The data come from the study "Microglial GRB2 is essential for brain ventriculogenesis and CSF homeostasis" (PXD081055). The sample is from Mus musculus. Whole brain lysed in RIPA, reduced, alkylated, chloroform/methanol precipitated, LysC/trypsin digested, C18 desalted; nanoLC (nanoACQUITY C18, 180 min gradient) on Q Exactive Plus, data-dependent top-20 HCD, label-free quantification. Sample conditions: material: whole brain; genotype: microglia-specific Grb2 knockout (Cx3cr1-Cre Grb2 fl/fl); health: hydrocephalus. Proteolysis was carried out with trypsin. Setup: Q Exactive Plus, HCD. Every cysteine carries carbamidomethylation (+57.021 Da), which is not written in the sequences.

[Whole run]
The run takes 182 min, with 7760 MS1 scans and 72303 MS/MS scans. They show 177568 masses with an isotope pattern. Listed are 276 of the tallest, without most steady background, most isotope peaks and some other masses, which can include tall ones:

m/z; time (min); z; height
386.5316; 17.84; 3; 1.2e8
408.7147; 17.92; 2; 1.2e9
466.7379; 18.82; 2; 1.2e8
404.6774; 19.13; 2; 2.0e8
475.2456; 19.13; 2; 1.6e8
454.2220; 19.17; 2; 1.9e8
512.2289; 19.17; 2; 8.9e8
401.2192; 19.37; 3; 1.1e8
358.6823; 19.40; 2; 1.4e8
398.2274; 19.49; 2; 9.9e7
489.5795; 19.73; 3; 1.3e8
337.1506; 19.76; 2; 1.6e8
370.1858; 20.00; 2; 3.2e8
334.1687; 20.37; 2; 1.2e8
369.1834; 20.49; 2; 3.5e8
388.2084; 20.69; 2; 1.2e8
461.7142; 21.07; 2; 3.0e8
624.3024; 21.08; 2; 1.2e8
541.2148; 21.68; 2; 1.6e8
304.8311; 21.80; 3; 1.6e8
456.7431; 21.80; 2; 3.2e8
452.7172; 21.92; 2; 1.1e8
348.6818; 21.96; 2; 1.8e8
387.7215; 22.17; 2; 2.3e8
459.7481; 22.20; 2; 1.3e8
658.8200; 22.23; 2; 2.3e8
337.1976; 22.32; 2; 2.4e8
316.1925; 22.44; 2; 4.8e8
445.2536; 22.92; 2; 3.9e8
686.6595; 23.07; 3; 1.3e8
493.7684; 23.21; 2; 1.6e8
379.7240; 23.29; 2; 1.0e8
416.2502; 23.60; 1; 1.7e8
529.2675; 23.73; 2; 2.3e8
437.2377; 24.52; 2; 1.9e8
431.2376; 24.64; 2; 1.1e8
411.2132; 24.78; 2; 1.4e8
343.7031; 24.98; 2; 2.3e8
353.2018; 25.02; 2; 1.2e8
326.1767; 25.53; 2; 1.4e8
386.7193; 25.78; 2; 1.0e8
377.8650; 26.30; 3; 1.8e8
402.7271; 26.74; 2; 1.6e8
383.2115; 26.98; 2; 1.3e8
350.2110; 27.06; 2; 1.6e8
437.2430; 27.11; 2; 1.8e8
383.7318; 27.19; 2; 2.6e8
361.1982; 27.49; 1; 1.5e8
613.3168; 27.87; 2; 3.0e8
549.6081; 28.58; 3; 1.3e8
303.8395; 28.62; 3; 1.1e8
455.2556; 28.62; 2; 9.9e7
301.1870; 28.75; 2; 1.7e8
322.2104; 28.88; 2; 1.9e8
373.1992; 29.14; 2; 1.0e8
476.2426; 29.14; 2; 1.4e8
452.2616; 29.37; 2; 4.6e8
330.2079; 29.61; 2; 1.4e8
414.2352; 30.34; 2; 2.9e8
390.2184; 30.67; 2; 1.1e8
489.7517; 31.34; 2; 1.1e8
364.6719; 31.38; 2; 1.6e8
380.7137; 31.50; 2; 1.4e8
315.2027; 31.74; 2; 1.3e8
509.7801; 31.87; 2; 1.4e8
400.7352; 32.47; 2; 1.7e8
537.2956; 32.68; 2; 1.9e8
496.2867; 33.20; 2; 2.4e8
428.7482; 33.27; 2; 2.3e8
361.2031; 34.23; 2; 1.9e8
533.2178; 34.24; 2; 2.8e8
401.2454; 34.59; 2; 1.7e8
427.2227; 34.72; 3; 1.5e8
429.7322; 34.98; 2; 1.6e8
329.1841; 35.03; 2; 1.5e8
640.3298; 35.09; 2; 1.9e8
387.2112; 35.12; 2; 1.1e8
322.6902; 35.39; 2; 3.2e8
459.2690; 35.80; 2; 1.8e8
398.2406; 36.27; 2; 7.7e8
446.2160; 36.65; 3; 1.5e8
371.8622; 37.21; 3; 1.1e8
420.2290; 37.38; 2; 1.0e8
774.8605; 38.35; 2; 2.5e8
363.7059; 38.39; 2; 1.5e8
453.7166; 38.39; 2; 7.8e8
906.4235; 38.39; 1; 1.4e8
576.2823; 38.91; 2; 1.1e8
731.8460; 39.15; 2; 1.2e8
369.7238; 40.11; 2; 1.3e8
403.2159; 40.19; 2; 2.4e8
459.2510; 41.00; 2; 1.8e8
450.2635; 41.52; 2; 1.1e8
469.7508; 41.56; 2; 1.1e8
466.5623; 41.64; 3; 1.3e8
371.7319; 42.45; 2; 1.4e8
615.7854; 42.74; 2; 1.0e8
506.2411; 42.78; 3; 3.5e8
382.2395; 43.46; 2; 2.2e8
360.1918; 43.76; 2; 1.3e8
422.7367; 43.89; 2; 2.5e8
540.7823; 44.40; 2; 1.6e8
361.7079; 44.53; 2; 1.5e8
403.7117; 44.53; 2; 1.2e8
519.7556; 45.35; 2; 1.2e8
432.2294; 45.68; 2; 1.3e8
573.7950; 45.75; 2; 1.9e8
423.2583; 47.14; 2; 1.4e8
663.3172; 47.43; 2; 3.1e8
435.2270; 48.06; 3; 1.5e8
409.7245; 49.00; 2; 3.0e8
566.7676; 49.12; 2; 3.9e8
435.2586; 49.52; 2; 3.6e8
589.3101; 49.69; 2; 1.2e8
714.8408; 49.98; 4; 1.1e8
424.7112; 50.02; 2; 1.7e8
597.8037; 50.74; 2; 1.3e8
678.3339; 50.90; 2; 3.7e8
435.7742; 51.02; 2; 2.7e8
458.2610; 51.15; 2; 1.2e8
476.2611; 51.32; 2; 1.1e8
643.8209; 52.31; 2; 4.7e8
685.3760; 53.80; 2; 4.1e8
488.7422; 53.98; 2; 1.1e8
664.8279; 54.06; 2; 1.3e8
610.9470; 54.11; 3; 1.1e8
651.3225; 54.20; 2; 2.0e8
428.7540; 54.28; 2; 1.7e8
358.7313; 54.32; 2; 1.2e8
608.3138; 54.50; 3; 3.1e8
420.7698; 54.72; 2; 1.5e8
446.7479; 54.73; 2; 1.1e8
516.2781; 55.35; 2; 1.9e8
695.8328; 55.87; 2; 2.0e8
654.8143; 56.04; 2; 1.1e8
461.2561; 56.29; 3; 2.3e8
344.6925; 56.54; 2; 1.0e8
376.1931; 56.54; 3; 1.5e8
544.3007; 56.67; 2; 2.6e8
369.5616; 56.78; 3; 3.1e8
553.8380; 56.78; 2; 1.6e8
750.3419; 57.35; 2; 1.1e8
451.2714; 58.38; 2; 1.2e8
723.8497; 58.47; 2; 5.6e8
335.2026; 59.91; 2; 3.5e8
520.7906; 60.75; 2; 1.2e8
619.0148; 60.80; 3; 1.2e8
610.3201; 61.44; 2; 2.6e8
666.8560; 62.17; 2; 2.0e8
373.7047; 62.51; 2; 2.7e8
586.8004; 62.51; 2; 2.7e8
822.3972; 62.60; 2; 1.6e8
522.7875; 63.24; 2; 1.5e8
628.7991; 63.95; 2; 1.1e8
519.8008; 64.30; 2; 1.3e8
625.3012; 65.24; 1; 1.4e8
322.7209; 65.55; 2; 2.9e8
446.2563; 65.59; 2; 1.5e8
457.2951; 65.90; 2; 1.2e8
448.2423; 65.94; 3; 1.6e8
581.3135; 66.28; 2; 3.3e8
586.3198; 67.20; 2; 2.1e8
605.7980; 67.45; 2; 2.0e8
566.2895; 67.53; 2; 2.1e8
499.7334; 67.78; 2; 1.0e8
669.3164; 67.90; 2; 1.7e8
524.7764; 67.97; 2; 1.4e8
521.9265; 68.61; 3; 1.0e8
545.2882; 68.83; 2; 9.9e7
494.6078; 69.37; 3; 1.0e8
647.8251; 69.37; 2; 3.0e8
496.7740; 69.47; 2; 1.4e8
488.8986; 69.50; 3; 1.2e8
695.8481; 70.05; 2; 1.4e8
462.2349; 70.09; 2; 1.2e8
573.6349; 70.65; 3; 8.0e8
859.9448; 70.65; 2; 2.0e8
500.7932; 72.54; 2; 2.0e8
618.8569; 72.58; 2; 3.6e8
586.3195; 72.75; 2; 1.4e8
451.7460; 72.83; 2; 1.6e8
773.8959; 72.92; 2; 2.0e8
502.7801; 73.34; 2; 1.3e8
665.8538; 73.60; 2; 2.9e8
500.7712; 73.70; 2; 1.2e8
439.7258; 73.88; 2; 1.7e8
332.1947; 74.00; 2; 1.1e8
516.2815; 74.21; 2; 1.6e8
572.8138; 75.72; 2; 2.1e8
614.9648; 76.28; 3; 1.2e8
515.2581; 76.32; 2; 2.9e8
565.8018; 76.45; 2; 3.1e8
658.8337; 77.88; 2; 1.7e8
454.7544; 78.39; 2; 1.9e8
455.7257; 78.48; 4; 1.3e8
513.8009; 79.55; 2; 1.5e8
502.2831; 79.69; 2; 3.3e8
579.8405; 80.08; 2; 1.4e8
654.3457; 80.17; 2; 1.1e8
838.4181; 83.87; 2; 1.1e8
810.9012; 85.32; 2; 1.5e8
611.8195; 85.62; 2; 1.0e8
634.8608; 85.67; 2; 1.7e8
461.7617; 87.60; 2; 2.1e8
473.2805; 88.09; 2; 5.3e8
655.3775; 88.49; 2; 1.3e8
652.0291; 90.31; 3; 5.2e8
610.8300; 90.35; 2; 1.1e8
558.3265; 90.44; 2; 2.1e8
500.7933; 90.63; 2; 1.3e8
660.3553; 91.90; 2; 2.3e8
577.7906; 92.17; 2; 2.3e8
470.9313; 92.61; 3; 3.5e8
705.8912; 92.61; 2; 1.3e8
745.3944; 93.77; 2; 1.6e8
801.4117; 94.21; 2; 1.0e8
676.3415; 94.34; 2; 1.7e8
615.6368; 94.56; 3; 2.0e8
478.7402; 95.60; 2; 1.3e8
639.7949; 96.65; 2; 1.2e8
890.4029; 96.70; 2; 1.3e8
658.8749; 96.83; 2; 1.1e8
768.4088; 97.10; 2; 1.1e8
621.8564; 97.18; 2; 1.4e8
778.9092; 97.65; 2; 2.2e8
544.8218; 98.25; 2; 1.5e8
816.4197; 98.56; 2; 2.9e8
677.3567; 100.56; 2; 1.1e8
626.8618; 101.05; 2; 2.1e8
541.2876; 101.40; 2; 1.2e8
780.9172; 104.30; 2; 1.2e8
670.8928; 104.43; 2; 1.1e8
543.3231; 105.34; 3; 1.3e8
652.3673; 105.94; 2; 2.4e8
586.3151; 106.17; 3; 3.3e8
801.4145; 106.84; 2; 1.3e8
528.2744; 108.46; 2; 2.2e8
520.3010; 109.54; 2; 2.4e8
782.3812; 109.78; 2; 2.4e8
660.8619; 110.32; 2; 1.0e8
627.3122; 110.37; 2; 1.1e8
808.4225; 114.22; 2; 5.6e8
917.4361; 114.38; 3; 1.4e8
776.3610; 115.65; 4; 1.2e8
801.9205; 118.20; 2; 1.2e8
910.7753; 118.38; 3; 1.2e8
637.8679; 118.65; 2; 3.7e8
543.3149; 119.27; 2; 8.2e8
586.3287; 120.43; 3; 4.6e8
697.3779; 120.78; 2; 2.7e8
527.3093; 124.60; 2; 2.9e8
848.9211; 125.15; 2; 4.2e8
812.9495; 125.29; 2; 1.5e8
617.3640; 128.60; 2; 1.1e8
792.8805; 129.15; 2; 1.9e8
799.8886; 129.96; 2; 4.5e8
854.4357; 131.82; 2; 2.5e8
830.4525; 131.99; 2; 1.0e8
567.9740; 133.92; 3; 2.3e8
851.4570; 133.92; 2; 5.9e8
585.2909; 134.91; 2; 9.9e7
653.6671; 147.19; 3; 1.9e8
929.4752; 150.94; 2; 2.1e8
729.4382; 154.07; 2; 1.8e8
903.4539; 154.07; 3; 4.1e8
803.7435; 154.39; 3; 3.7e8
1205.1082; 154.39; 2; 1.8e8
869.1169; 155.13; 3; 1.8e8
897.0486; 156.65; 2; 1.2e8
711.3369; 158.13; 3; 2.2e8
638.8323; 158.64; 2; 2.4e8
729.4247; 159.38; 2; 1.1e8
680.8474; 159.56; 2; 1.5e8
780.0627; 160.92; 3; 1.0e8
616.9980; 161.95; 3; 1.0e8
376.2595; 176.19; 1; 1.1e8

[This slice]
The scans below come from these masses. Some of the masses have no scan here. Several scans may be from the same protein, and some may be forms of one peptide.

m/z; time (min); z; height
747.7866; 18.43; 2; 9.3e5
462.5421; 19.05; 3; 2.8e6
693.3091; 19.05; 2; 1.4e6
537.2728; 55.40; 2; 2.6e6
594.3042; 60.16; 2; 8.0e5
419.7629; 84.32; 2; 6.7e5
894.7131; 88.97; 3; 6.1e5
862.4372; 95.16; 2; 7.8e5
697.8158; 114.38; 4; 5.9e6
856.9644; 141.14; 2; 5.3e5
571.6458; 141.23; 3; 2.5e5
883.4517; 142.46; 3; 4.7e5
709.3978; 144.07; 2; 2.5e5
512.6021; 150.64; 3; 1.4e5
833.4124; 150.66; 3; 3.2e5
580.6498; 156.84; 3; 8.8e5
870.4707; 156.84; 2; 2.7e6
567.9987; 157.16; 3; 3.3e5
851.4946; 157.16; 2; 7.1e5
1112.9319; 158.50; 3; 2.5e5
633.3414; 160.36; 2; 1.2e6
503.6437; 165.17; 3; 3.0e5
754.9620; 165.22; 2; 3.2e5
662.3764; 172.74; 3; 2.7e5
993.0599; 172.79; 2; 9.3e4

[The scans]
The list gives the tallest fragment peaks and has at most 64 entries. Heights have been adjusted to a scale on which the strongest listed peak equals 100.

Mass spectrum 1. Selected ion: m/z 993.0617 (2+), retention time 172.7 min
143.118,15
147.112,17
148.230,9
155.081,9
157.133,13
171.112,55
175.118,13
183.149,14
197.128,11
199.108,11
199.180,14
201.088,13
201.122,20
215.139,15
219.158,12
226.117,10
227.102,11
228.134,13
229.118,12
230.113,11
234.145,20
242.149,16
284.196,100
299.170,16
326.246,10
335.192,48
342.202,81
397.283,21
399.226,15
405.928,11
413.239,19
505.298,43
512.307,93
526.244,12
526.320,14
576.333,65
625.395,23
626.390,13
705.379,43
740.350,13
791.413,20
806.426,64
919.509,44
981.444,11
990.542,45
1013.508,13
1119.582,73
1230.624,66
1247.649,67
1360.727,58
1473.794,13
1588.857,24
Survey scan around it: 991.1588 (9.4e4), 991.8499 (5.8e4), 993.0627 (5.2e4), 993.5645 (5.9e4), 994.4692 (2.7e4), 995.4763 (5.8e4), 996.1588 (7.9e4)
Putative IDs:
1. AVILDLLQEALTEAGLTSK (very strong, 99%)
Fragment assignments: a2 143.118 | y1 147.112 | b2 171.112 | internal-LT-H2O 197.128 | internal-EA 201.088 | internal-LD-CO 201.122 | internal-LT 215.139 | internal-LD 229.118 | y2 234.145 | internal-LQ 242.149 | b3 284.196 | y3 335.192 | internal-ILD 342.202 | b4 397.283 | y5 505.298 | b5 512.307 | y6 576.333 | b6 625.395 | y7 705.379 | y8 806.426 | y9 919.509 | y10 990.542 | y11 1119.582 | y12-NH3 1230.624 | y12 1247.649 | y13 1360.727 | y14 1473.794 | y15 1588.857

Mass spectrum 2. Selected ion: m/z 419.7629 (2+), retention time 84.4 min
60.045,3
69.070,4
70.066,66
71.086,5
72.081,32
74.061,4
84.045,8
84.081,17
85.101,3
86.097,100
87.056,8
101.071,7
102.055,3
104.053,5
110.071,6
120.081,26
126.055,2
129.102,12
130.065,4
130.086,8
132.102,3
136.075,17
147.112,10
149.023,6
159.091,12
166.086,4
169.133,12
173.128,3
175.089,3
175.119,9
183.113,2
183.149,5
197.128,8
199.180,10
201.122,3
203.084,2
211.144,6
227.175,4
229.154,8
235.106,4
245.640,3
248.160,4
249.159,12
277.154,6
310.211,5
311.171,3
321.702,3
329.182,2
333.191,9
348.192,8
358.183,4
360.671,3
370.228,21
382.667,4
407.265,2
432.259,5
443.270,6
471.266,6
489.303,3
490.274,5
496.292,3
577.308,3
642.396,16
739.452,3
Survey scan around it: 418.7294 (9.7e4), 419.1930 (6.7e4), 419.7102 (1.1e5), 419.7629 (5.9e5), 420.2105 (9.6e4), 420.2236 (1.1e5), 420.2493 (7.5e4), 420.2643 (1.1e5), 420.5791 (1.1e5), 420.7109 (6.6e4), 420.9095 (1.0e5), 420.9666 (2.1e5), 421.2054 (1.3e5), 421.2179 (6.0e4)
Putative IDs:
1. VPPLVWK (very strong, 99%)
Fragment assignments: imm(P) 70.066 | imm(V) 72.081 | imm(K-NH3) 84.081 | imm(L/I) 86.097 | y1-H2O 129.102 | y1-NH3 130.086 | y1 147.112 | imm(W) 159.091 | a2 169.133 | internal-PL-CO 183.149 | b2 197.128 | internal-PL 211.144 | internal-PLV 310.211 | y5 2+ 321.702 | y2 333.191 | y6 2+ 370.228 | b4 407.265 | y3 432.259 | internal-PLVW 496.292 | y5 642.396 | y6 739.452

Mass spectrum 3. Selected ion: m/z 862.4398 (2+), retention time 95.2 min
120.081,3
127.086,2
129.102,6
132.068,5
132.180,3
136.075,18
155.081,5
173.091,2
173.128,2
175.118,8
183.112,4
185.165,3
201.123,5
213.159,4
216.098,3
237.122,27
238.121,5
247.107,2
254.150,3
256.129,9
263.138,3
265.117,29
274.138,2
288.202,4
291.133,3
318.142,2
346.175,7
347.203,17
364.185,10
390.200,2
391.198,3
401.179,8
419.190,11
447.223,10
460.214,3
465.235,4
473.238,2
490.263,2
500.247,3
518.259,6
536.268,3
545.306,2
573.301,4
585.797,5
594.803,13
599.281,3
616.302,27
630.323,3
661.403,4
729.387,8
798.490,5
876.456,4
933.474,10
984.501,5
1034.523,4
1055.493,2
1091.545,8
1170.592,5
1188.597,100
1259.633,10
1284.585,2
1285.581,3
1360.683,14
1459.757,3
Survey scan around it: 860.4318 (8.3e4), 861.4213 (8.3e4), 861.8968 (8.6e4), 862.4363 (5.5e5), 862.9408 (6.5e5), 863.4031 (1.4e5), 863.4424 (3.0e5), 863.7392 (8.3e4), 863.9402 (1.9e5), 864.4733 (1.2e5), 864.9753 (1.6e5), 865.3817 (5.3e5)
Putative IDs:
1. TYVTAPGTGFLPGDTAR (very strong, 99%)
Fragment assignments: imm(F) 120.081 | internal-PG-CO 127.086 | imm(Y) 136.075 | internal-PG 155.081 | internal-TA 173.091 | internal-VT-CO 173.128 | y1 175.118 | internal-VT-H2O 183.112 | internal-VT 201.123 | internal-GTG 216.098 | a2 237.122 | b2-H2O 247.107 | internal-PGT 256.129 | internal-YV 263.138 | b2 265.117 | b3-H2O 346.175 | y3 347.203 | b3 364.185 | b4-H2O 447.223 | b4 465.235 | b5-H2O 518.259 | b5 536.268 | internal-PGTGFL 573.301 | y12-H2O 2+ 585.797 | y12 2+ 594.803 | y6-NH3 599.281 | y6 616.302 | y13 2+ 630.323 | y7 729.387 | y8 876.456 | y9 933.474 | y10 1034.523 | y11 1091.545 | y12-H2O 1170.592 | y12 1188.597 | y13 1259.633 | y14 1360.683 | y15 1459.757

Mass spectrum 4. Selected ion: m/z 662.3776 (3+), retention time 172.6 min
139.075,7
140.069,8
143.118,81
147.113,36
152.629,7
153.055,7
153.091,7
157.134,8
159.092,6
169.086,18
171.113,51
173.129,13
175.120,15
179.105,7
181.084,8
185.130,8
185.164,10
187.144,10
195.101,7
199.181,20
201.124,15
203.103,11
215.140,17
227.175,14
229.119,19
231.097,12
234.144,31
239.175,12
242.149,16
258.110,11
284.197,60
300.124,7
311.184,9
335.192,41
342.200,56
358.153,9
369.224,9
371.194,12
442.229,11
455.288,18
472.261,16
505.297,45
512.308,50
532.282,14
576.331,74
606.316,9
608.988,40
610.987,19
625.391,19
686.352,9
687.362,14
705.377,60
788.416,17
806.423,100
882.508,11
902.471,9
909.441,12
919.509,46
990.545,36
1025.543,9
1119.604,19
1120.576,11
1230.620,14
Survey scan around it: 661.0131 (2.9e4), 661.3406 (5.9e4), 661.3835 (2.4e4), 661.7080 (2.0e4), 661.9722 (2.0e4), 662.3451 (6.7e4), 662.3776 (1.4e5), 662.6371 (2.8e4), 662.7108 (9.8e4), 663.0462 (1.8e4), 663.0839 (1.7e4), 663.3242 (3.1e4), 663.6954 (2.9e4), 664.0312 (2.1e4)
The same neutral mass as scan 1, in a different charge state and at about the same time. The peaks in common include scan 1's y2, y3, y5, y6, y7, y8, y9 and y10.
Putative IDs:
1. AVILDLLQEALTEAGLTSK (very strong, 99%)
Fragment assignments: a2 143.118 | y1 147.113 | internal-AL-CO 157.134 | y3-H2O 2+ 159.092 | b2 171.113 | internal-AL 185.130 | internal-LT-CO 187.144 | internal-IL-CO 199.181 | internal-LD-CO 201.124 | internal-TE-CO 203.103 | internal-LT 215.140 | internal-IL 227.175 | internal-LD 229.119 | internal-TE 231.097 | y2 234.144 | internal-LQ 242.149 | internal-QE 258.110 | b3 284.197 | y3 335.192 | internal-ILD 342.200 | internal-LQE 371.194 | internal-LQEA 442.229 | internal-ILDL 455.288 | y5 505.297 | b5 512.308 | y6 576.331 | b6 625.391 | y7-H2O 687.362 | y7 705.377 | y8-H2O 788.416 | y8 806.423 | y9 919.509 | y10 990.545 | y12-NH3 1230.620

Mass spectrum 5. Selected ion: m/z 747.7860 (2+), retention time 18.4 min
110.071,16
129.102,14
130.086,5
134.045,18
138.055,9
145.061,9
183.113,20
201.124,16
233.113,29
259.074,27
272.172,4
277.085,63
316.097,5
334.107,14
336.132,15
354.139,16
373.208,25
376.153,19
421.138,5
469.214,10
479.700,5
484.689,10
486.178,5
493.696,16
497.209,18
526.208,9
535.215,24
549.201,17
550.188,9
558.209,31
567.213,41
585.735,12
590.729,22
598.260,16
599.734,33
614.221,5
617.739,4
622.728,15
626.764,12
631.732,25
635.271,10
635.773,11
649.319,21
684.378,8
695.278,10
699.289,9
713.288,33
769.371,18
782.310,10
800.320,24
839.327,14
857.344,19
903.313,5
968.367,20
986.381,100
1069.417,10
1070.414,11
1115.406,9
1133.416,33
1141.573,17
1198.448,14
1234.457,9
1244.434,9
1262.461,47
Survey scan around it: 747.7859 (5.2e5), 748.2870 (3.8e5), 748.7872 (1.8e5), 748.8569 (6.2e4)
Putative IDs:
1. GSSQHTDSGEM[Oxidation]EVD (very strong, 99%)
Fragment assignments: imm(H) 110.071 | y1 134.045 | b2 145.061 | y2 233.113 | internal-EM[Oxidation]-H2O 259.074 | internal-EM[Oxidation] 277.085 | internal-GEM[Oxidation]-H2O 316.097 | internal-GEM[Oxidation] 334.107 | internal-HTD-H2O 336.132 | internal-HTD 354.139 | internal-M[Oxidation]EV 376.153 | internal-SGEM[Oxidation] 421.138 | a5 469.214 | b10-H2O 2+ 484.689 | b10 2+ 493.696 | b5 497.209 | b11-H2O 2+ 558.209 | b11 2+ 567.213 | b6 598.260 | b12-H2O 2+ 622.728 | b12 2+ 631.732 | b7-H2O 695.278 | b7 713.288 | b8-H2O 782.310 | b8 800.320 | b9-H2O 839.327 | b9 857.344 | b10-H2O 968.367 | b10 986.381 | b11-CH4SO 1069.417 | b11-CH4SO iso1 1070.414 | b11-H2O 1115.406 | b11 1133.416 | b12-H2O 1244.434 | b12 1262.461

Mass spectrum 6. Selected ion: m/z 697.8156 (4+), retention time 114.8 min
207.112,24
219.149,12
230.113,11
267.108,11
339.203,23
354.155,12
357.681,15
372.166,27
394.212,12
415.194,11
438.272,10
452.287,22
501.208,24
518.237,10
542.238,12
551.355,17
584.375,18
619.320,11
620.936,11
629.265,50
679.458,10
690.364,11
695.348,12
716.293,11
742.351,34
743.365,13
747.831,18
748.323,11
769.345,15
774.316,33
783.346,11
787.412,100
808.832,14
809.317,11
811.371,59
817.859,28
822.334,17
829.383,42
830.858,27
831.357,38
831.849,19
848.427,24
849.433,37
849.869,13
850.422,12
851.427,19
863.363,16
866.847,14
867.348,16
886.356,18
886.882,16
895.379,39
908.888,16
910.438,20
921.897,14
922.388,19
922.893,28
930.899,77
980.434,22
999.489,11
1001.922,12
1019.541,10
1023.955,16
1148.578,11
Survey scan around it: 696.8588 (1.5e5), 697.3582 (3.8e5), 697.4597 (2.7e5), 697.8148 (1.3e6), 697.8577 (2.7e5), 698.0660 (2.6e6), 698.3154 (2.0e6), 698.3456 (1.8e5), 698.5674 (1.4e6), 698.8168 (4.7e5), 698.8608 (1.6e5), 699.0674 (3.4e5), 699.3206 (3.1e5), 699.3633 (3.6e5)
Putative IDs: unknown

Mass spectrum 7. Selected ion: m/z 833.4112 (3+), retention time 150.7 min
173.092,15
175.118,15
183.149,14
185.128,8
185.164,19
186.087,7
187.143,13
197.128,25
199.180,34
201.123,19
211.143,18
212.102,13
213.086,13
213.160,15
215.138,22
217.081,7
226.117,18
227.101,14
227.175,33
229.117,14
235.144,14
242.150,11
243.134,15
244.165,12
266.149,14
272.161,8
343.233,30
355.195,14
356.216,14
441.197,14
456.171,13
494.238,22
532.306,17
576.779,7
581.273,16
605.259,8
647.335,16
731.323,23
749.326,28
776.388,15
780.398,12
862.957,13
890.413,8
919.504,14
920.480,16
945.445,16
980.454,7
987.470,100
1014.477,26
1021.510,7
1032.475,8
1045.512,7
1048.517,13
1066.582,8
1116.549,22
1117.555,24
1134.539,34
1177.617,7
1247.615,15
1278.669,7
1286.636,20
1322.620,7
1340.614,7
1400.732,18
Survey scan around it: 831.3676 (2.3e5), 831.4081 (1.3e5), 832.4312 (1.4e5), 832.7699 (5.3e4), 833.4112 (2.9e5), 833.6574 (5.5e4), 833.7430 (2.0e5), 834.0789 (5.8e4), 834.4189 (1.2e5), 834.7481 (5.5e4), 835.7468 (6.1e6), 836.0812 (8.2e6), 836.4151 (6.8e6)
Putative IDs:
1. GVGMGM[Oxidation]TVPVSFALFPNEDGSLQK isolated at M+1 (weak, 55%)
2. GVGM[Oxidation]GMTVPVSFALFPNEDGSLQK isolated at M+1 (very weak, 35%)
The site of the modification is ambiguous.
Fragment assignments for the first candidate: internal-PNED 456.171 | y9 2+ 494.238 | y5 532.306 | y6 647.335 | b8-H2O 731.323 | b8 749.326 | y8 890.413 | b10 945.445 | y9 987.470 | b11-H2O 1014.477 | b11 1032.475 | y19 2+ 1048.517 | y10 1134.539 | y11 1247.615

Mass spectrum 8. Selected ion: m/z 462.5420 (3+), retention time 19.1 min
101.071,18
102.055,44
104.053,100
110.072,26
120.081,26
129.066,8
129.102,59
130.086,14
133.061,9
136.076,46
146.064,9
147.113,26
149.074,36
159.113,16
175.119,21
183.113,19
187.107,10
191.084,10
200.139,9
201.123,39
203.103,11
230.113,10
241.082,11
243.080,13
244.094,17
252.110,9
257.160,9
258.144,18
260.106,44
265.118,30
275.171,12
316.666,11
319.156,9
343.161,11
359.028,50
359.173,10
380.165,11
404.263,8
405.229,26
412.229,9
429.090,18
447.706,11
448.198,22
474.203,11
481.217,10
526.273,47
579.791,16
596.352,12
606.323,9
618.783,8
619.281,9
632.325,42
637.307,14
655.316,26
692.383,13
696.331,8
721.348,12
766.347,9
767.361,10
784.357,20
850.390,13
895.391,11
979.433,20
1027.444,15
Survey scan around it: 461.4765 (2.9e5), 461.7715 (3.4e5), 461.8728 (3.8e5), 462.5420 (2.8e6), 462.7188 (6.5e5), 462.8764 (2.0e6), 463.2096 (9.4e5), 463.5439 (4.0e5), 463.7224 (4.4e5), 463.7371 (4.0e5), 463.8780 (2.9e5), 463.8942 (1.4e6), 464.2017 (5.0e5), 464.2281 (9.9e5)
Putative IDs:
1. MQVDQEEGGHQK (very strong, 99%)
Fragment assignments: imm(Q) 101.071 | imm(E) 102.055 | imm(M) 104.053 | imm(H) 110.072 | y1-H2O 129.102 | y1-NH3 130.086 | y1 147.113 | b2-NH3 243.080 | internal-EGG 244.094 | internal-GGH 252.110 | y2-H2O 257.160 | y2-NH3 258.144 | b2 260.106 | y2 275.171 | y6-H2O 2+ 319.156 | internal-QVD 343.161 | b3 359.173 | internal-GGHQ 380.165 | y3 412.229 | y8-H2O 2+ 447.706 | y8-NH3 2+ 448.198 | b4 474.203 | y5 526.273 | y11-H2O 2+ 618.783 | y11-NH3 2+ 619.281 | y6-H2O 637.307 | y6 655.316 | y7-H2O 766.347 | y7 784.357 | y8-NH3 895.391 | y9 1027.444

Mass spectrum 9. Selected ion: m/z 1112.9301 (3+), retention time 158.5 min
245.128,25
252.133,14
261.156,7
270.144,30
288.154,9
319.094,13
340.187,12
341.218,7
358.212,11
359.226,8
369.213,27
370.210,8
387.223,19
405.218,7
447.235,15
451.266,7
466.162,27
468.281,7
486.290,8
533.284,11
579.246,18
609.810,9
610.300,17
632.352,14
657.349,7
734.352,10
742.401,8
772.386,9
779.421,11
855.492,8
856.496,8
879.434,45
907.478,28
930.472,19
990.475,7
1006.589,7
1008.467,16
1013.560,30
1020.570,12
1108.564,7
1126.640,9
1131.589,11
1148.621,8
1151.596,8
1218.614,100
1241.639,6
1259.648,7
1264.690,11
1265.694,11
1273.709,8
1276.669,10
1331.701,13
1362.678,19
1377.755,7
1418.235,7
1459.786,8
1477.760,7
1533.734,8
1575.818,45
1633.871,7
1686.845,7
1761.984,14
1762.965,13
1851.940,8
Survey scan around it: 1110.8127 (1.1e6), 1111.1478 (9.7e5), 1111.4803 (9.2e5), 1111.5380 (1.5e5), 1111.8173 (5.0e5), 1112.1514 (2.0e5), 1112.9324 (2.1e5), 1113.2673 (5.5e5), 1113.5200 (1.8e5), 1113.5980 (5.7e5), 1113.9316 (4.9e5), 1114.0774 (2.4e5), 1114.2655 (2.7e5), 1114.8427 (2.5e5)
Putative IDs:
1. VTSVVQQLPAVHQVFQPFLPIEPTAYWNK (strong, 90%)
Fragment assignments: internal-PF 245.128 | y2 261.156 | b3-H2O 270.144 | b3 288.154 | internal-PIE 340.187 | internal-PFL 358.212 | a4 359.226 | b4-H2O 369.213 | internal-QQL 370.210 | b4 387.223 | y3 447.235 | b5-H2O 468.281 | b5 486.290 | internal-PAVHQ 533.284 | y10 2+ 609.810 | y4 610.300 | internal-PAVHQV 632.352 | y11-H2O 2+ 657.349 | b7 742.401 | b8 855.492 | b8 iso1 856.496 | y7 879.434 | y8-H2O 990.475 | y8 1008.467 | y10 1218.614 | y21 2+ 1241.639 | y11 1331.701 | y13 1575.818 | y14-NH3 1686.845 | b16 1761.984

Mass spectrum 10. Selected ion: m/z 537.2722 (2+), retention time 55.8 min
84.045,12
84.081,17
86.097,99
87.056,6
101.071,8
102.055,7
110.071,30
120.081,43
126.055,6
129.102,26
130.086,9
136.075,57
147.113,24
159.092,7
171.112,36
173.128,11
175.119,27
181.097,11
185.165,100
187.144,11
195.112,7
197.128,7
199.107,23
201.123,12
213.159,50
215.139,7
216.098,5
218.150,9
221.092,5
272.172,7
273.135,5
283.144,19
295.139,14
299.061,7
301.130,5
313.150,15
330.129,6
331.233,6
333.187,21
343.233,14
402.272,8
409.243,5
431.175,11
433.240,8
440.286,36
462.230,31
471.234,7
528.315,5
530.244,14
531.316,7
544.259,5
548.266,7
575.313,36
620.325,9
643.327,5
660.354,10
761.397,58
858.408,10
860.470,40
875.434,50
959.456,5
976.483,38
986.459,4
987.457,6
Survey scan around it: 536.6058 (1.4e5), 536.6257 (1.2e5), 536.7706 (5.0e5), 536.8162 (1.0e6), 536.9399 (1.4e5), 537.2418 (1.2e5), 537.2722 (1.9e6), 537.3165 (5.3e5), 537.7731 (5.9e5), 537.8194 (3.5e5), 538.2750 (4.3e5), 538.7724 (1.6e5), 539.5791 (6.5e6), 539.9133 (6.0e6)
Putative IDs:
1. PTNWIEGTR (very strong, 99%)
Fragment assignments: imm(E-H2O) 84.045 | imm(L/I) 86.097 | imm(N) 87.056 | imm(E) 102.055 | imm(W) 159.092 | a2 171.112 | y1 175.119 | b2-H2O 181.097 | b2 199.107 | b3-H2O 295.139 | b3 313.150 | y3 333.187 | y4 462.230 | y5 575.313 | y6 761.397 | y7-NH3 858.408 | y7 875.434 | y8-NH3 959.456 | y8 976.483

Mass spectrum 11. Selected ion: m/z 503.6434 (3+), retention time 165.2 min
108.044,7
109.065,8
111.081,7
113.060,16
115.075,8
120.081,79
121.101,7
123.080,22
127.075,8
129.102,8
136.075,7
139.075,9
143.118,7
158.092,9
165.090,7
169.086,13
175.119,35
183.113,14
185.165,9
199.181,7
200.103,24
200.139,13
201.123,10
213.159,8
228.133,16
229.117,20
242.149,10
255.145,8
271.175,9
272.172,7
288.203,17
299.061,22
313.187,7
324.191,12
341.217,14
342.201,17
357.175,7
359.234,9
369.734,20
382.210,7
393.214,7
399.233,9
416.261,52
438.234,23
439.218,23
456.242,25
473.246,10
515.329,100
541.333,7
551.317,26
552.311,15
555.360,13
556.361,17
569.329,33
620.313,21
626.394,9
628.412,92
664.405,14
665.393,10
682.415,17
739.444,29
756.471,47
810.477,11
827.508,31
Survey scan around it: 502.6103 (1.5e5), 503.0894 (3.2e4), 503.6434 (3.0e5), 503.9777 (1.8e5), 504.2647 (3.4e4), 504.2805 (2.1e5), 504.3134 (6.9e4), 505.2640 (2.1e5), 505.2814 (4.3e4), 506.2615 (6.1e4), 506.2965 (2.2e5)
Putative IDs:
1. QVLDLLAQLVQLR (very strong, 99%)
Fragment assignments: y1-NH3 158.092 | y1 175.119 | internal-VL-CO 185.165 | internal-AQ 200.103 | a2 200.139 | internal-LD-CO 201.123 | internal-VL 213.159 | b2 228.133 | internal-LD 229.117 | internal-QL 242.149 | y2-NH3 271.175 | y2 288.203 | internal-LAQ 313.187 | b3-NH3 324.191 | b3 341.217 | internal-LDL 342.201 | y3-NH3 399.233 | y3 416.261 | b4-H2O 438.234 | b4-NH3 439.218 | b4 456.242 | y4 515.329 | a5 541.333 | b5-H2O 551.317 | b5 569.329 | y5 628.412 | b6-H2O 664.405 | b6 682.415 | y6-NH3 739.444 | y6 756.471 | y7-NH3 810.477 | y7 827.508

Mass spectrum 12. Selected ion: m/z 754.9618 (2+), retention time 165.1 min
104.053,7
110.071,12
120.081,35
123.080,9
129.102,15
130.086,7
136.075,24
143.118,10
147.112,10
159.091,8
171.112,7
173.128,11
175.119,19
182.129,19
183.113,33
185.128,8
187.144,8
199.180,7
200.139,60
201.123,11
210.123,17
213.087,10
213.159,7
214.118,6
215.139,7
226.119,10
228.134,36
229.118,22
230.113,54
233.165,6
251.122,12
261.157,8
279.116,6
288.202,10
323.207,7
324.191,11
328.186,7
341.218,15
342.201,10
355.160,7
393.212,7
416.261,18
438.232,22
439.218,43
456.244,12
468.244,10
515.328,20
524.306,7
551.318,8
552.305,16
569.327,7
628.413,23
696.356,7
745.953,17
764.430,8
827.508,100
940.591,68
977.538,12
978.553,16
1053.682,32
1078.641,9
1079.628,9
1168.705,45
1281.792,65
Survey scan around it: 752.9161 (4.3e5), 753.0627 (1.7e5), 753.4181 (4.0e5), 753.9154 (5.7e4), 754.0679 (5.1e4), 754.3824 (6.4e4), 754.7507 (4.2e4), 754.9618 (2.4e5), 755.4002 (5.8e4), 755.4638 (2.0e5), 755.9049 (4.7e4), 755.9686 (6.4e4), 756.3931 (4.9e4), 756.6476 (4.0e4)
The same neutral mass as scan 11, at another charge and at about the same time. The peaks in common include that scan's b4, b5, y1, y2, y3, y4, y5 and y7.
Putative IDs:
1. QVLDLLAQLVQLR (very strong, 99%)
Fragment assignments: y1 175.119 | internal-LA 185.128 | a2 200.139 | internal-LD-CO 201.123 | b2-H2O 210.123 | internal-VL 213.159 | b2 228.134 | internal-LD 229.118 | y2 288.202 | b3-H2O 323.207 | b3-NH3 324.191 | internal-VLD 328.186 | b3 341.218 | internal-LDL 342.201 | y3 416.261 | b4-H2O 438.232 | b4-NH3 439.218 | b4 456.244 | y4 515.328 | b5-H2O 551.318 | b5-NH3 552.305 | b5 569.327 | y5 628.413 | precursor-H2O 2+ 745.953 | y7 827.508 | y8 940.591 | y9 1053.682 | y10 1168.705 | y11 1281.792

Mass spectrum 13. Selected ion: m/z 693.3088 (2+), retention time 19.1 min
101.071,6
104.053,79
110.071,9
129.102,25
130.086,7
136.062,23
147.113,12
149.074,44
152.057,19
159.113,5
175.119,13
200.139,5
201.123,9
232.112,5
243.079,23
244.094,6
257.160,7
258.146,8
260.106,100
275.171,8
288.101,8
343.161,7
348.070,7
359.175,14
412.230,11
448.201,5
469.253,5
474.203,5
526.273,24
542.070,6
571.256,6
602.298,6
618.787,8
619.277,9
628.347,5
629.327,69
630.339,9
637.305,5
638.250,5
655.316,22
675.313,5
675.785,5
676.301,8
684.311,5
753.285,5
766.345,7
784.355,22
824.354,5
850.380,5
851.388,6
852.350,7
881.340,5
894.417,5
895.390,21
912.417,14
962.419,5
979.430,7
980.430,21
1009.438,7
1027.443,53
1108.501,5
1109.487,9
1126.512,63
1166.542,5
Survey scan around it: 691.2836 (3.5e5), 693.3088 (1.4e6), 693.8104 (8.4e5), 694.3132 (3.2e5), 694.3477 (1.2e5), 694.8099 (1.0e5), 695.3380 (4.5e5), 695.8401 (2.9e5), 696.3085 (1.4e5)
Same neutral mass as scan 8, in a different charge state and at about the same time. Recurring here: scan 8's b4, y1, y2, y3, y5, y6, y7 and y9.
Putative IDs:
1. MQVDQEEGGHQK (very strong, 99%)
Fragment assignments: imm(Q) 101.071 | imm(M) 104.053 | imm(H) 110.071 | y1-H2O 129.102 | y1-NH3 130.086 | y1 147.113 | a2 232.112 | b2-NH3 243.079 | internal-DQ 244.094 | y2-H2O 257.160 | y2-NH3 258.146 | b2 260.106 | y2 275.171 | internal-QVD 343.161 | b3 359.175 | y3 412.230 | y8-NH3 2+ 448.201 | y4 469.253 | b4 474.203 | y5 526.273 | y11-H2O 2+ 618.787 | y11-NH3 2+ 619.277 | y6-H2O 637.305 | y6 655.316 | y7-H2O 766.345 | y7 784.355 | y8-NH3 895.390 | y8 912.417 | y9-H2O 1009.438 | y9 1027.443 | y10-H2O 1108.501 | y10-NH3 1109.487 | y10 1126.512

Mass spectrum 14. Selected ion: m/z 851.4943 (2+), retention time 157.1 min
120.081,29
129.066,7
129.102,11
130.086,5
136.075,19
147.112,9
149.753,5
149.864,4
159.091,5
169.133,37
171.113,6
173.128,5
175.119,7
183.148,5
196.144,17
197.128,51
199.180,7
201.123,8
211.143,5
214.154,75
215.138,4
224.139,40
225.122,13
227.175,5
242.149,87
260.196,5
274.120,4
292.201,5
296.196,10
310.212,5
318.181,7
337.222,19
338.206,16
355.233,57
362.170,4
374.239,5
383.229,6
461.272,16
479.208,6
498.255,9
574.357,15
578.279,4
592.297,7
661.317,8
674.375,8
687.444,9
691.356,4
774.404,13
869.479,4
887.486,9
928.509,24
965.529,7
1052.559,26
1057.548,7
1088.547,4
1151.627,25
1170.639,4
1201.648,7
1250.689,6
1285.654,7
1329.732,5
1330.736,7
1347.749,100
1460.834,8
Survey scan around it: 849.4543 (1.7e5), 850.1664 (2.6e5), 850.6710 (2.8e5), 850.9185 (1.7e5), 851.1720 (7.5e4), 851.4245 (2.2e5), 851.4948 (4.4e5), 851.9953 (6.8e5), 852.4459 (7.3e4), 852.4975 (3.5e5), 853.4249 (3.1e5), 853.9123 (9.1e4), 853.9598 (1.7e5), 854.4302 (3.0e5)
Putative IDs:
1. QLIPVVSDYLLSNLK (very strong, 99%)
Fragment assignments: y1-H2O 129.102 | y1-NH3 130.086 | imm(Y) 136.075 | y1 147.112 | internal-PV-CO 169.133 | internal-LS-CO 173.128 | internal-IP-CO 183.148 | internal-PV 197.128 | internal-LI-CO 199.180 | internal-LS 201.123 | internal-IP 211.143 | a2 214.154 | b2-H2O 224.139 | b2-NH3 225.122 | internal-LI 227.175 | b2 242.149 | y2 260.196 | internal-PVV 296.196 | internal-IPV 310.212 | b3-H2O 337.222 | b3-NH3 338.206 | b3 355.233 | y3 374.239 | internal-PVVS 383.229 | y4 461.272 | internal-PVVSD 498.255 | y5 574.357 | internal-PVVSDY 661.317 | y12 2+ 674.375 | y6 687.444 | y8 965.529 | y9 1052.559 | y10 1151.627 | y11 1250.689 | y12-H2O 1329.732 | y12 1347.749 | y13 1460.834

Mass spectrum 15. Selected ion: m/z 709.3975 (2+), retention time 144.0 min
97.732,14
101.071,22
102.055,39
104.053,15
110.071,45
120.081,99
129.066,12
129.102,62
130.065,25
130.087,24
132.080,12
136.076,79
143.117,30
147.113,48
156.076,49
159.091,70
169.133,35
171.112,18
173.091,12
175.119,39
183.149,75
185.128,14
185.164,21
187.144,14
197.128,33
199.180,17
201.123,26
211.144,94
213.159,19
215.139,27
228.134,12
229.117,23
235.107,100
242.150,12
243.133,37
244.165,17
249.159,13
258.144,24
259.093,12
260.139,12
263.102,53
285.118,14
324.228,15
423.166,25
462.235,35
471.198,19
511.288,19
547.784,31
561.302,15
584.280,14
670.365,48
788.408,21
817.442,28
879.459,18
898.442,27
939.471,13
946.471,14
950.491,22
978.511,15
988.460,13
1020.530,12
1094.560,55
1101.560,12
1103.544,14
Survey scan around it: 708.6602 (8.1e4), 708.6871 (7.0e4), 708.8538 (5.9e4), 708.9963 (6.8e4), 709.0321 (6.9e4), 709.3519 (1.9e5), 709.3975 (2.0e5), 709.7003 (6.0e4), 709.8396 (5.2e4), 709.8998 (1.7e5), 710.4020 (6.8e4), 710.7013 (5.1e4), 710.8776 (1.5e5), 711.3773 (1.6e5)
Putative IDs:
1. IPLPVSNILWEH (very strong, 99%)
Fragment assignments: imm(E) 102.055 | imm(H) 110.071 | y1 156.076 | imm(W) 159.091 | a2 183.149 | b2 211.144 | y2 285.118 | b3 324.228 | y3 471.198 | internal-PVSNI 511.288 | y9 2+ 547.784 | y4 584.280 | y7 898.442 | y9 1094.560

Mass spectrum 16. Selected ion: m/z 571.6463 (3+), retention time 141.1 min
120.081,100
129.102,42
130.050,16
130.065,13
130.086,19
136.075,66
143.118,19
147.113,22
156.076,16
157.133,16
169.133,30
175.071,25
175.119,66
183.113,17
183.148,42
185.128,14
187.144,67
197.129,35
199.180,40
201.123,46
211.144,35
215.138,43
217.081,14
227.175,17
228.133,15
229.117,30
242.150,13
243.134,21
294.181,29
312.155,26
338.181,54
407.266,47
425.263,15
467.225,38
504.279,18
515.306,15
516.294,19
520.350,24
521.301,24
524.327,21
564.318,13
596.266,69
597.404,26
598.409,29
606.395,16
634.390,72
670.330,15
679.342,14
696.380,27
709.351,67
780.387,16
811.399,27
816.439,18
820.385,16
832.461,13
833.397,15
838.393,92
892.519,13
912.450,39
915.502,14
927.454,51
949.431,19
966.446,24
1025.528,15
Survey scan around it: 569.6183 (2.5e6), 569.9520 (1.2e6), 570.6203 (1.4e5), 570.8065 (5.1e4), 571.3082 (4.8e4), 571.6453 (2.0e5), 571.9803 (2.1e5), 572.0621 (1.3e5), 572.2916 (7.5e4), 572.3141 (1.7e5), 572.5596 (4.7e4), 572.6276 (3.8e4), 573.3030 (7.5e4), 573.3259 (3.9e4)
Putative IDs:
1. LPPVLNLQELEEYR (very strong, 99%)
Fragment assignments: imm(Y) 136.075 | y1 175.119 | a2 183.148 | b2 211.144 | internal-PPV 294.181 | y2 338.181 | b4 407.266 | y3 467.225 | b5 520.350 | y4 596.266 | a6 606.395 | b6 634.390 | y5 709.351 | y6-H2O 820.385 | y6 838.393 | y7-NH3 949.431 | y7 966.446

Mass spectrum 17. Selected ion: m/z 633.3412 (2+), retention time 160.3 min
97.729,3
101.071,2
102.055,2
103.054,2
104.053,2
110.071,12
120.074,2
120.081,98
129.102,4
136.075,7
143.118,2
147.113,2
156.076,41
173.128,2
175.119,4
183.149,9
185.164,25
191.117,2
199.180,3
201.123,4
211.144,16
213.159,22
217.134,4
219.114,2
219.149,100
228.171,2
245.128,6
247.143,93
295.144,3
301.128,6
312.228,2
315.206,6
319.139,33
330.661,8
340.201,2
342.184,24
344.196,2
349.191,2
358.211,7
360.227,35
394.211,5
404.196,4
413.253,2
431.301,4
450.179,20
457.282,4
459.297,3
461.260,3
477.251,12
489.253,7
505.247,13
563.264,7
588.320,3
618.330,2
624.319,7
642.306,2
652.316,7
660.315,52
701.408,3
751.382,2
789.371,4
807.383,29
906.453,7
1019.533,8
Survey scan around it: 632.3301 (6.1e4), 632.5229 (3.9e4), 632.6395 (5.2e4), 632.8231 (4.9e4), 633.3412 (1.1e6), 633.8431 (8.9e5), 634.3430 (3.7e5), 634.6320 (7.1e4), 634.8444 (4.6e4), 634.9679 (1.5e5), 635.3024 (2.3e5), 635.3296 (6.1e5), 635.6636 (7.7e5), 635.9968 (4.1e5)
Putative IDs:
1. FVLVFPLMYH (very strong, 99%)
Fragment assignments: imm(M) 104.053 | imm(H) 110.071 | imm(F) 120.081 | imm(Y) 136.075 | y1 156.076 | internal-PL-CO 183.149 | internal-VL-CO 185.164 | internal-PL 211.144 | internal-VL 213.159 | internal-FP-CO 217.134 | a2 219.149 | internal-FP 245.128 | b2 247.143 | y2-H2O 301.128 | internal-VLV 312.228 | y2 319.139 | y5 2+ 330.661 | internal-PLM 342.184 | internal-VFP 344.196 | internal-FPL 358.211 | b3 360.227 | y6 2+ 404.196 | a4 431.301 | y3 450.179 | internal-LVFP 457.282 | b4 459.297 | internal-FPLM 489.253 | internal-PLMY 505.247 | y4 563.264 | y5 660.315 | y6 807.383 | y7 906.453 | y8 1019.533

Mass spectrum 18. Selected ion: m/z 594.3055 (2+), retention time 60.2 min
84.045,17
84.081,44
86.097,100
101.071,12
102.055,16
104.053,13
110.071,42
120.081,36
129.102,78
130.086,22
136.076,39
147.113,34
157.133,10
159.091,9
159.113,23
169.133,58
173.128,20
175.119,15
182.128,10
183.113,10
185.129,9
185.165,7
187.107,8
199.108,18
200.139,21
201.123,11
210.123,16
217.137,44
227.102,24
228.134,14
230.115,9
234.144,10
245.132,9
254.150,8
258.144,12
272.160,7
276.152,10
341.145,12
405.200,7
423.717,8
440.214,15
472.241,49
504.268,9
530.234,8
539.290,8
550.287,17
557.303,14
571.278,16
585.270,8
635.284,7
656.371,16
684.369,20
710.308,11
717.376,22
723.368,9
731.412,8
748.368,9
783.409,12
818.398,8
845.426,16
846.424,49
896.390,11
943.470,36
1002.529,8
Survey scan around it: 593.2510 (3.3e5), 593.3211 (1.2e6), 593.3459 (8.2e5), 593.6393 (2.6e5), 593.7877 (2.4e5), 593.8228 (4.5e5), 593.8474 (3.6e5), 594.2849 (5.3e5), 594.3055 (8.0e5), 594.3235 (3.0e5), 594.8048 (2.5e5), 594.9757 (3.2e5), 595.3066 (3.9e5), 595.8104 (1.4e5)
Putative IDs:
1. LMPENVVEEK (very strong, 99%)
Fragment assignments: imm(E-H2O) 84.045 | imm(K-NH3) 84.081 | imm(L/I) 86.097 | imm(E) 102.055 | imm(M) 104.053 | y1-H2O 129.102 | y1-NH3 130.086 | y1 147.113 | a2 217.137 | b2 245.132 | y2-H2O 258.144 | y2 276.152 | internal-PEN 341.145 | y3 405.200 | y7 2+ 423.717 | internal-PENV 440.214 | y8 2+ 472.241 | y4 504.268 | b5 585.270 | y6 717.376 | b7 783.409 | y7 846.424 | y8 943.470

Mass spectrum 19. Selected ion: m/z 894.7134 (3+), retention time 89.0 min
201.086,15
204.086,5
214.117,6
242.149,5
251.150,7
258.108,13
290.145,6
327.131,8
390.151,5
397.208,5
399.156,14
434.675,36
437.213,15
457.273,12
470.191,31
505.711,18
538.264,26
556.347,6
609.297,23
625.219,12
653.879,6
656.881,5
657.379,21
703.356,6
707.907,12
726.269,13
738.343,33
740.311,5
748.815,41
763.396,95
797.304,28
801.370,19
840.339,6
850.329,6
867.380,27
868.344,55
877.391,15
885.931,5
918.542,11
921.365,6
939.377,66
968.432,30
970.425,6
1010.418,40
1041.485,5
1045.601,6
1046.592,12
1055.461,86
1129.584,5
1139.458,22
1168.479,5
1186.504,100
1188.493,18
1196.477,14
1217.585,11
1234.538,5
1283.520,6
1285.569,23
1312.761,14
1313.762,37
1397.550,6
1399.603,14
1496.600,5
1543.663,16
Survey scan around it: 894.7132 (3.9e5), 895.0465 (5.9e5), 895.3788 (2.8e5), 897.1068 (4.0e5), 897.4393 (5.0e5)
Putative IDs:
1. HDNEETAAAAEGSNVMSTEEATFDR (very strong, 99%)
Fragment assignments: internal-AE 201.086 | internal-NV 214.117 | internal-AEG 258.108 | y2 290.145 | b7-H2O 2+ 390.151 | b7 2+ 399.156 | b8 2+ 434.675 | y3 437.213 | b9 2+ 470.191 | b10 2+ 505.711 | y4 538.264 | y5 609.297 | b5 625.219 | b6 726.269 | y6 738.343 | b15 2+ 748.815 | b7 797.304 | b8-H2O 850.329 | y7 867.380 | b8 868.344 | b9-H2O 921.365 | b9 939.377 | y8 968.432 | y19-NH3 2+ 970.425 | b10 1010.418 | y9 1055.461 | b11 1139.458 | y10-H2O 1168.479 | y10 1186.504 | b23-NH3 2+ 1188.493 | b12 1196.477 | b13 1283.520 | y11 1285.569 | b14 1397.550 | y12 1399.603 | y14 1543.663

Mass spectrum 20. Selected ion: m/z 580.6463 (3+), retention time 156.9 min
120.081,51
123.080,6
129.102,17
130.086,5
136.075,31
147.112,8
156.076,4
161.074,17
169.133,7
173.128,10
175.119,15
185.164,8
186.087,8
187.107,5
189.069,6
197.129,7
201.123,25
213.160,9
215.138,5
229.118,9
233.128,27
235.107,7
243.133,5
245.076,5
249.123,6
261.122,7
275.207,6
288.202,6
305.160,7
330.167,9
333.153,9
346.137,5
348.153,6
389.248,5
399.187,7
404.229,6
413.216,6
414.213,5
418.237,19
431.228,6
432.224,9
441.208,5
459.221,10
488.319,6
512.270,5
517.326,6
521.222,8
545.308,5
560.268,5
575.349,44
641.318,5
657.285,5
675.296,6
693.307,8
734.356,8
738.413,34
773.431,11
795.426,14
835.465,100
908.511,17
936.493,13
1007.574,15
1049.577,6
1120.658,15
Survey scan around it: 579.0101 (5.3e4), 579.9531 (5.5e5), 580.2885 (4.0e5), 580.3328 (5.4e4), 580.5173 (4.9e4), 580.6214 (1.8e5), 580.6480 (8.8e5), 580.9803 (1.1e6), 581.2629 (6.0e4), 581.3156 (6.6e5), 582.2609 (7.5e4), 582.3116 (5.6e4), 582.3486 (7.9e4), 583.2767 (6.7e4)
Putative IDs:
1. EFSITDLVPYSVTLR (very strong, 99%)
Fragment assignments: imm(F) 120.081 | imm(Y) 136.075 | internal-VP-CO 169.133 | internal-SI-CO 173.128 | y1 175.119 | internal-LV-CO 185.164 | internal-SV 187.107 | internal-VP 197.129 | internal-SI 201.123 | internal-LV 213.160 | internal-IT 215.138 | internal-DL 229.118 | internal-PY-CO 233.128 | internal-FS 235.107 | a2 249.123 | internal-PY 261.122 | y2 288.202 | internal-ITD 330.167 | b3-H2O 346.137 | internal-PYS 348.153 | y3 389.248 | y7 2+ 418.237 | b4-H2O 459.221 | y4 488.319 | b5-H2O 560.268 | y5 575.349 | b6-H2O 675.296 | b6 693.307 | y6 738.413 | y7 835.465

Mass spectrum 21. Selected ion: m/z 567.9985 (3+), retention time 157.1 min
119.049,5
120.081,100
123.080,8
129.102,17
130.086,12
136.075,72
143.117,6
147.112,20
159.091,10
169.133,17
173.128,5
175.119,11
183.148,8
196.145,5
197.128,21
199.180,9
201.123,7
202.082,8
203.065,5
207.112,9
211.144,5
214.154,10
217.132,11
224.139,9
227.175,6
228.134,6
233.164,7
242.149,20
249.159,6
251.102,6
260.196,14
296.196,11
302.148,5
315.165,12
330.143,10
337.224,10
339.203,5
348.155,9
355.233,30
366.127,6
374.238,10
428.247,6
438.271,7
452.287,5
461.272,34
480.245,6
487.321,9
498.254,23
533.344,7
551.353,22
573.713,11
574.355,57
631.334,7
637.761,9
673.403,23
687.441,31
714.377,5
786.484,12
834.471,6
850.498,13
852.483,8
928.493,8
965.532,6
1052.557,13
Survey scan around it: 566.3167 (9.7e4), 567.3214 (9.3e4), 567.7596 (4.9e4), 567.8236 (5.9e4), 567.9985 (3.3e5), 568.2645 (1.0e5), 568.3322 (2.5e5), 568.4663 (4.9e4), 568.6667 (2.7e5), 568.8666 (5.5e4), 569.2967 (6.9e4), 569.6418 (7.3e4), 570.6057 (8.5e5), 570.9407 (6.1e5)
The same neutral mass as scan 14, at another charge and at about the same time. The peaks in common include that scan's y1, y2, y3, y4, y5, y6, y8 and y9.
Putative IDs:
1. QLIPVVSDYLLSNLK (very strong, 99%)
Fragment assignments: y1-H2O 129.102 | y1-NH3 130.086 | imm(Y) 136.075 | y1 147.112 | internal-PV-CO 169.133 | internal-LS-CO 173.128 | internal-IP-CO 183.148 | internal-PV 197.128 | internal-LI-CO 199.180 | internal-LS 201.123 | internal-SN 202.082 | internal-SD 203.065 | internal-IP 211.144 | a2 214.154 | b2-H2O 224.139 | internal-LI 227.175 | internal-NL 228.134 | b2 242.149 | y2 260.196 | internal-PVV 296.196 | internal-LSN 315.165 | b3-H2O 337.224 | b3 355.233 | internal-SDY 366.127 | y3 374.238 | internal-LLSN 428.247 | b4 452.287 | y4 461.272 | internal-PVVSD 498.254 | b5-H2O 533.344 | b5 551.353 | y5 574.355 | y6 687.441 | b8-H2O 834.471 | y7 850.498 | b8 852.483 | y8 965.532 | y9 1052.557

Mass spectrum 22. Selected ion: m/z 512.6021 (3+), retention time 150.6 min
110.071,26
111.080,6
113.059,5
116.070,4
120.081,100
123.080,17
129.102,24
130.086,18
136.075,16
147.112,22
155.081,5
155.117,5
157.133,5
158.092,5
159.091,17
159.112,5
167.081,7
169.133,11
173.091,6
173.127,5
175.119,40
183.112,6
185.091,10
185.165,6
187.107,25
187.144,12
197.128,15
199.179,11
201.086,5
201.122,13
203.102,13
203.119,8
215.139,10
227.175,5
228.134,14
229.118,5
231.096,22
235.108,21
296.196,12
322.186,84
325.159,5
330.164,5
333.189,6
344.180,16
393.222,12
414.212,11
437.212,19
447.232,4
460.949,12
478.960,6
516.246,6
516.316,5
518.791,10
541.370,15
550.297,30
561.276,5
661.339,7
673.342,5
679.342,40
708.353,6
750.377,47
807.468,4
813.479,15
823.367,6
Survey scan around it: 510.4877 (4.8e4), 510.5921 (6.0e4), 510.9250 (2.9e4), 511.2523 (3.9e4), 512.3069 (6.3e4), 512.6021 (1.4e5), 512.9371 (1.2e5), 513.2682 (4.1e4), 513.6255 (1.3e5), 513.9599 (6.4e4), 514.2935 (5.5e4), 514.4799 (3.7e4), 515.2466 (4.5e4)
Putative IDs:
1. TELLDTLAEIDFR (very strong, 99%)
Fragment assignments: imm(F) 120.081 | y1-NH3 158.092 | internal-AE-CO 173.091 | y1 175.119 | internal-TL-CO 187.144 | internal-TL-H2O 197.128 | internal-LL-CO 199.179 | internal-AE 201.086 | internal-LD-CO 201.122 | a2 203.102 | internal-TL 215.139 | internal-LL 227.175 | internal-LD 229.118 | b2 231.096 | y2 322.186 | internal-LDT 330.164 | b3 344.180 | y3 437.212 | y4 550.297 | b6 673.342 | y5 679.342 | y6 750.377

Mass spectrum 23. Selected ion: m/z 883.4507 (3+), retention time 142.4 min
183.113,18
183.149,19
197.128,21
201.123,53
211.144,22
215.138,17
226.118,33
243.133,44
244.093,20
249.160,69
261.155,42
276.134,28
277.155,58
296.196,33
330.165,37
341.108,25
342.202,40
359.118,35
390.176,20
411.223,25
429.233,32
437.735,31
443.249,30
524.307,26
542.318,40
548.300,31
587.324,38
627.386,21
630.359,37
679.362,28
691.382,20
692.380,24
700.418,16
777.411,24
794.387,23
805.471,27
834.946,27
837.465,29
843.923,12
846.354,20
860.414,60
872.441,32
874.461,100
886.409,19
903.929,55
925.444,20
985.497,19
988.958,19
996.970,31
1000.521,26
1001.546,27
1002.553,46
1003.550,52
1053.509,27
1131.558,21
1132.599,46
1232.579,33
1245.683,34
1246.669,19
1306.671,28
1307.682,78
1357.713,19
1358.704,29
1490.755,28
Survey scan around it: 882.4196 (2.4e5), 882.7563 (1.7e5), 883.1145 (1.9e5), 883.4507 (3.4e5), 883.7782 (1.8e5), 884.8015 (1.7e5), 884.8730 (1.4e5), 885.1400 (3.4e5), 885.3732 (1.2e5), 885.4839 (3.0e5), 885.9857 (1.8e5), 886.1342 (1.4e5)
Putative IDs:
1. LSLEVIWSPFDKDDQPSAASTVNK isolated at M+1 (strong, 90%)
Fragment assignments: b2-H2O 183.113 | b2 201.123 | y2 261.155 | b3-H2O 296.196 | internal-SLE 330.165 | internal-LEV 342.202 | internal-DDQ 359.118 | internal-SLEV 429.233 | y9 2+ 437.735 | b4 443.249 | b5-H2O 524.307 | b5 542.318 | y5 548.300 | y8 777.411 | y16 2+ 860.414 | y9 874.461 | y17 2+ 903.929 | y10-NH3 985.497 | y18 2+ 996.970 | y19 2+ 1053.509 | y12 1232.579

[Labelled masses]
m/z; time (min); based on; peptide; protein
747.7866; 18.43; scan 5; GSSQHTDSGEM[Oxidation]EVD; Hspa4l
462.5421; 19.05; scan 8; MQVDQEEGGHQK; Hspa4l
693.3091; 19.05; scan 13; MQVDQEEGGHQK; Hspa4l
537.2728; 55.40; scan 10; PTNWIEGTR; Nectin1
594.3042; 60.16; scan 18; LMPENVVEEK; Nrbp2
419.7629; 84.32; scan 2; VPPLVWK; Htt
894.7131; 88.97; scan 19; HDNEETAAAAEGSNVMSTEEATFDR; Vps50
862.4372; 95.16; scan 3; TYVTAPGTGFLPGDTAR; Osgep
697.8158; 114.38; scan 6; unlabelled; -
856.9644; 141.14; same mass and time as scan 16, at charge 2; LPPVLNLQELEEYR; Vps50
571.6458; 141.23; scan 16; LPPVLNLQELEEYR; Vps50
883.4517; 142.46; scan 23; LSLEVIWSPFDKDDQPSAASTVNK isolated at M+1; Ripor1
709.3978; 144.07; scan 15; IPLPVSNILWEH; Vps50
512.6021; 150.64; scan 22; TELLDTLAEIDFR; Htt
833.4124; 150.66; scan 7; GVGMGM[Oxidation]TVPVSFALFPNEDGSLQK isolated at M+1 (site uncertain); Hebp1
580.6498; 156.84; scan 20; EFSITDLVPYSVTLR; Hspa4l
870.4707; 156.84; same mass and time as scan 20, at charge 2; EFSITDLVPYSVTLR; Hspa4l
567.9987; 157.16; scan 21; QLIPVVSDYLLSNLK; Htt
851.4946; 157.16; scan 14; QLIPVVSDYLLSNLK; Htt
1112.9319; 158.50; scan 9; VTSVVQQLPAVHQVFQPFLPIEPTAYWNK; Htt
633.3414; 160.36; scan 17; FVLVFPLMYH; Sdhc
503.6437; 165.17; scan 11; QVLDLLAQLVQLR; Htt
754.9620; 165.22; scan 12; QVLDLLAQLVQLR; Htt
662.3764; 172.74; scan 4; AVILDLLQEALTEAGLTSK; Osgep
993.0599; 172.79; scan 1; AVILDLLQEALTEAGLTSK; Osgep

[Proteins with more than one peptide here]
- Scans 1, 3 and 4: 2 peptides of N(6)-L-threonylcarbamoyladenine synthase (Osgep, A0A0R4J1Y3). These scans cover residues 31-47 and 51-69 of its 335 residues.
- Scans 2, 9, 11, 12, 14, 21 and 22: 5 peptides of Huntingtin (Htt, P42859). These scans cover residues 846-858, 1427-1439, 2155-2183, 2388-2394 and 2778-2792 of its 3119 residues.
- Scans 5, 8, 13 and 20: 3 peptides of Heat shock 70 kDa protein 4L (Hspa4l, P48722). These scans cover residues 391-405, 528-539 and 825-838 of its 838 residues.
- Scans 15, 16 and 19: 3 peptides of Syndetin (Vps50, Q8CI71). These scans cover residues 77-90, 349-373 and 839-850 of its 964 residues.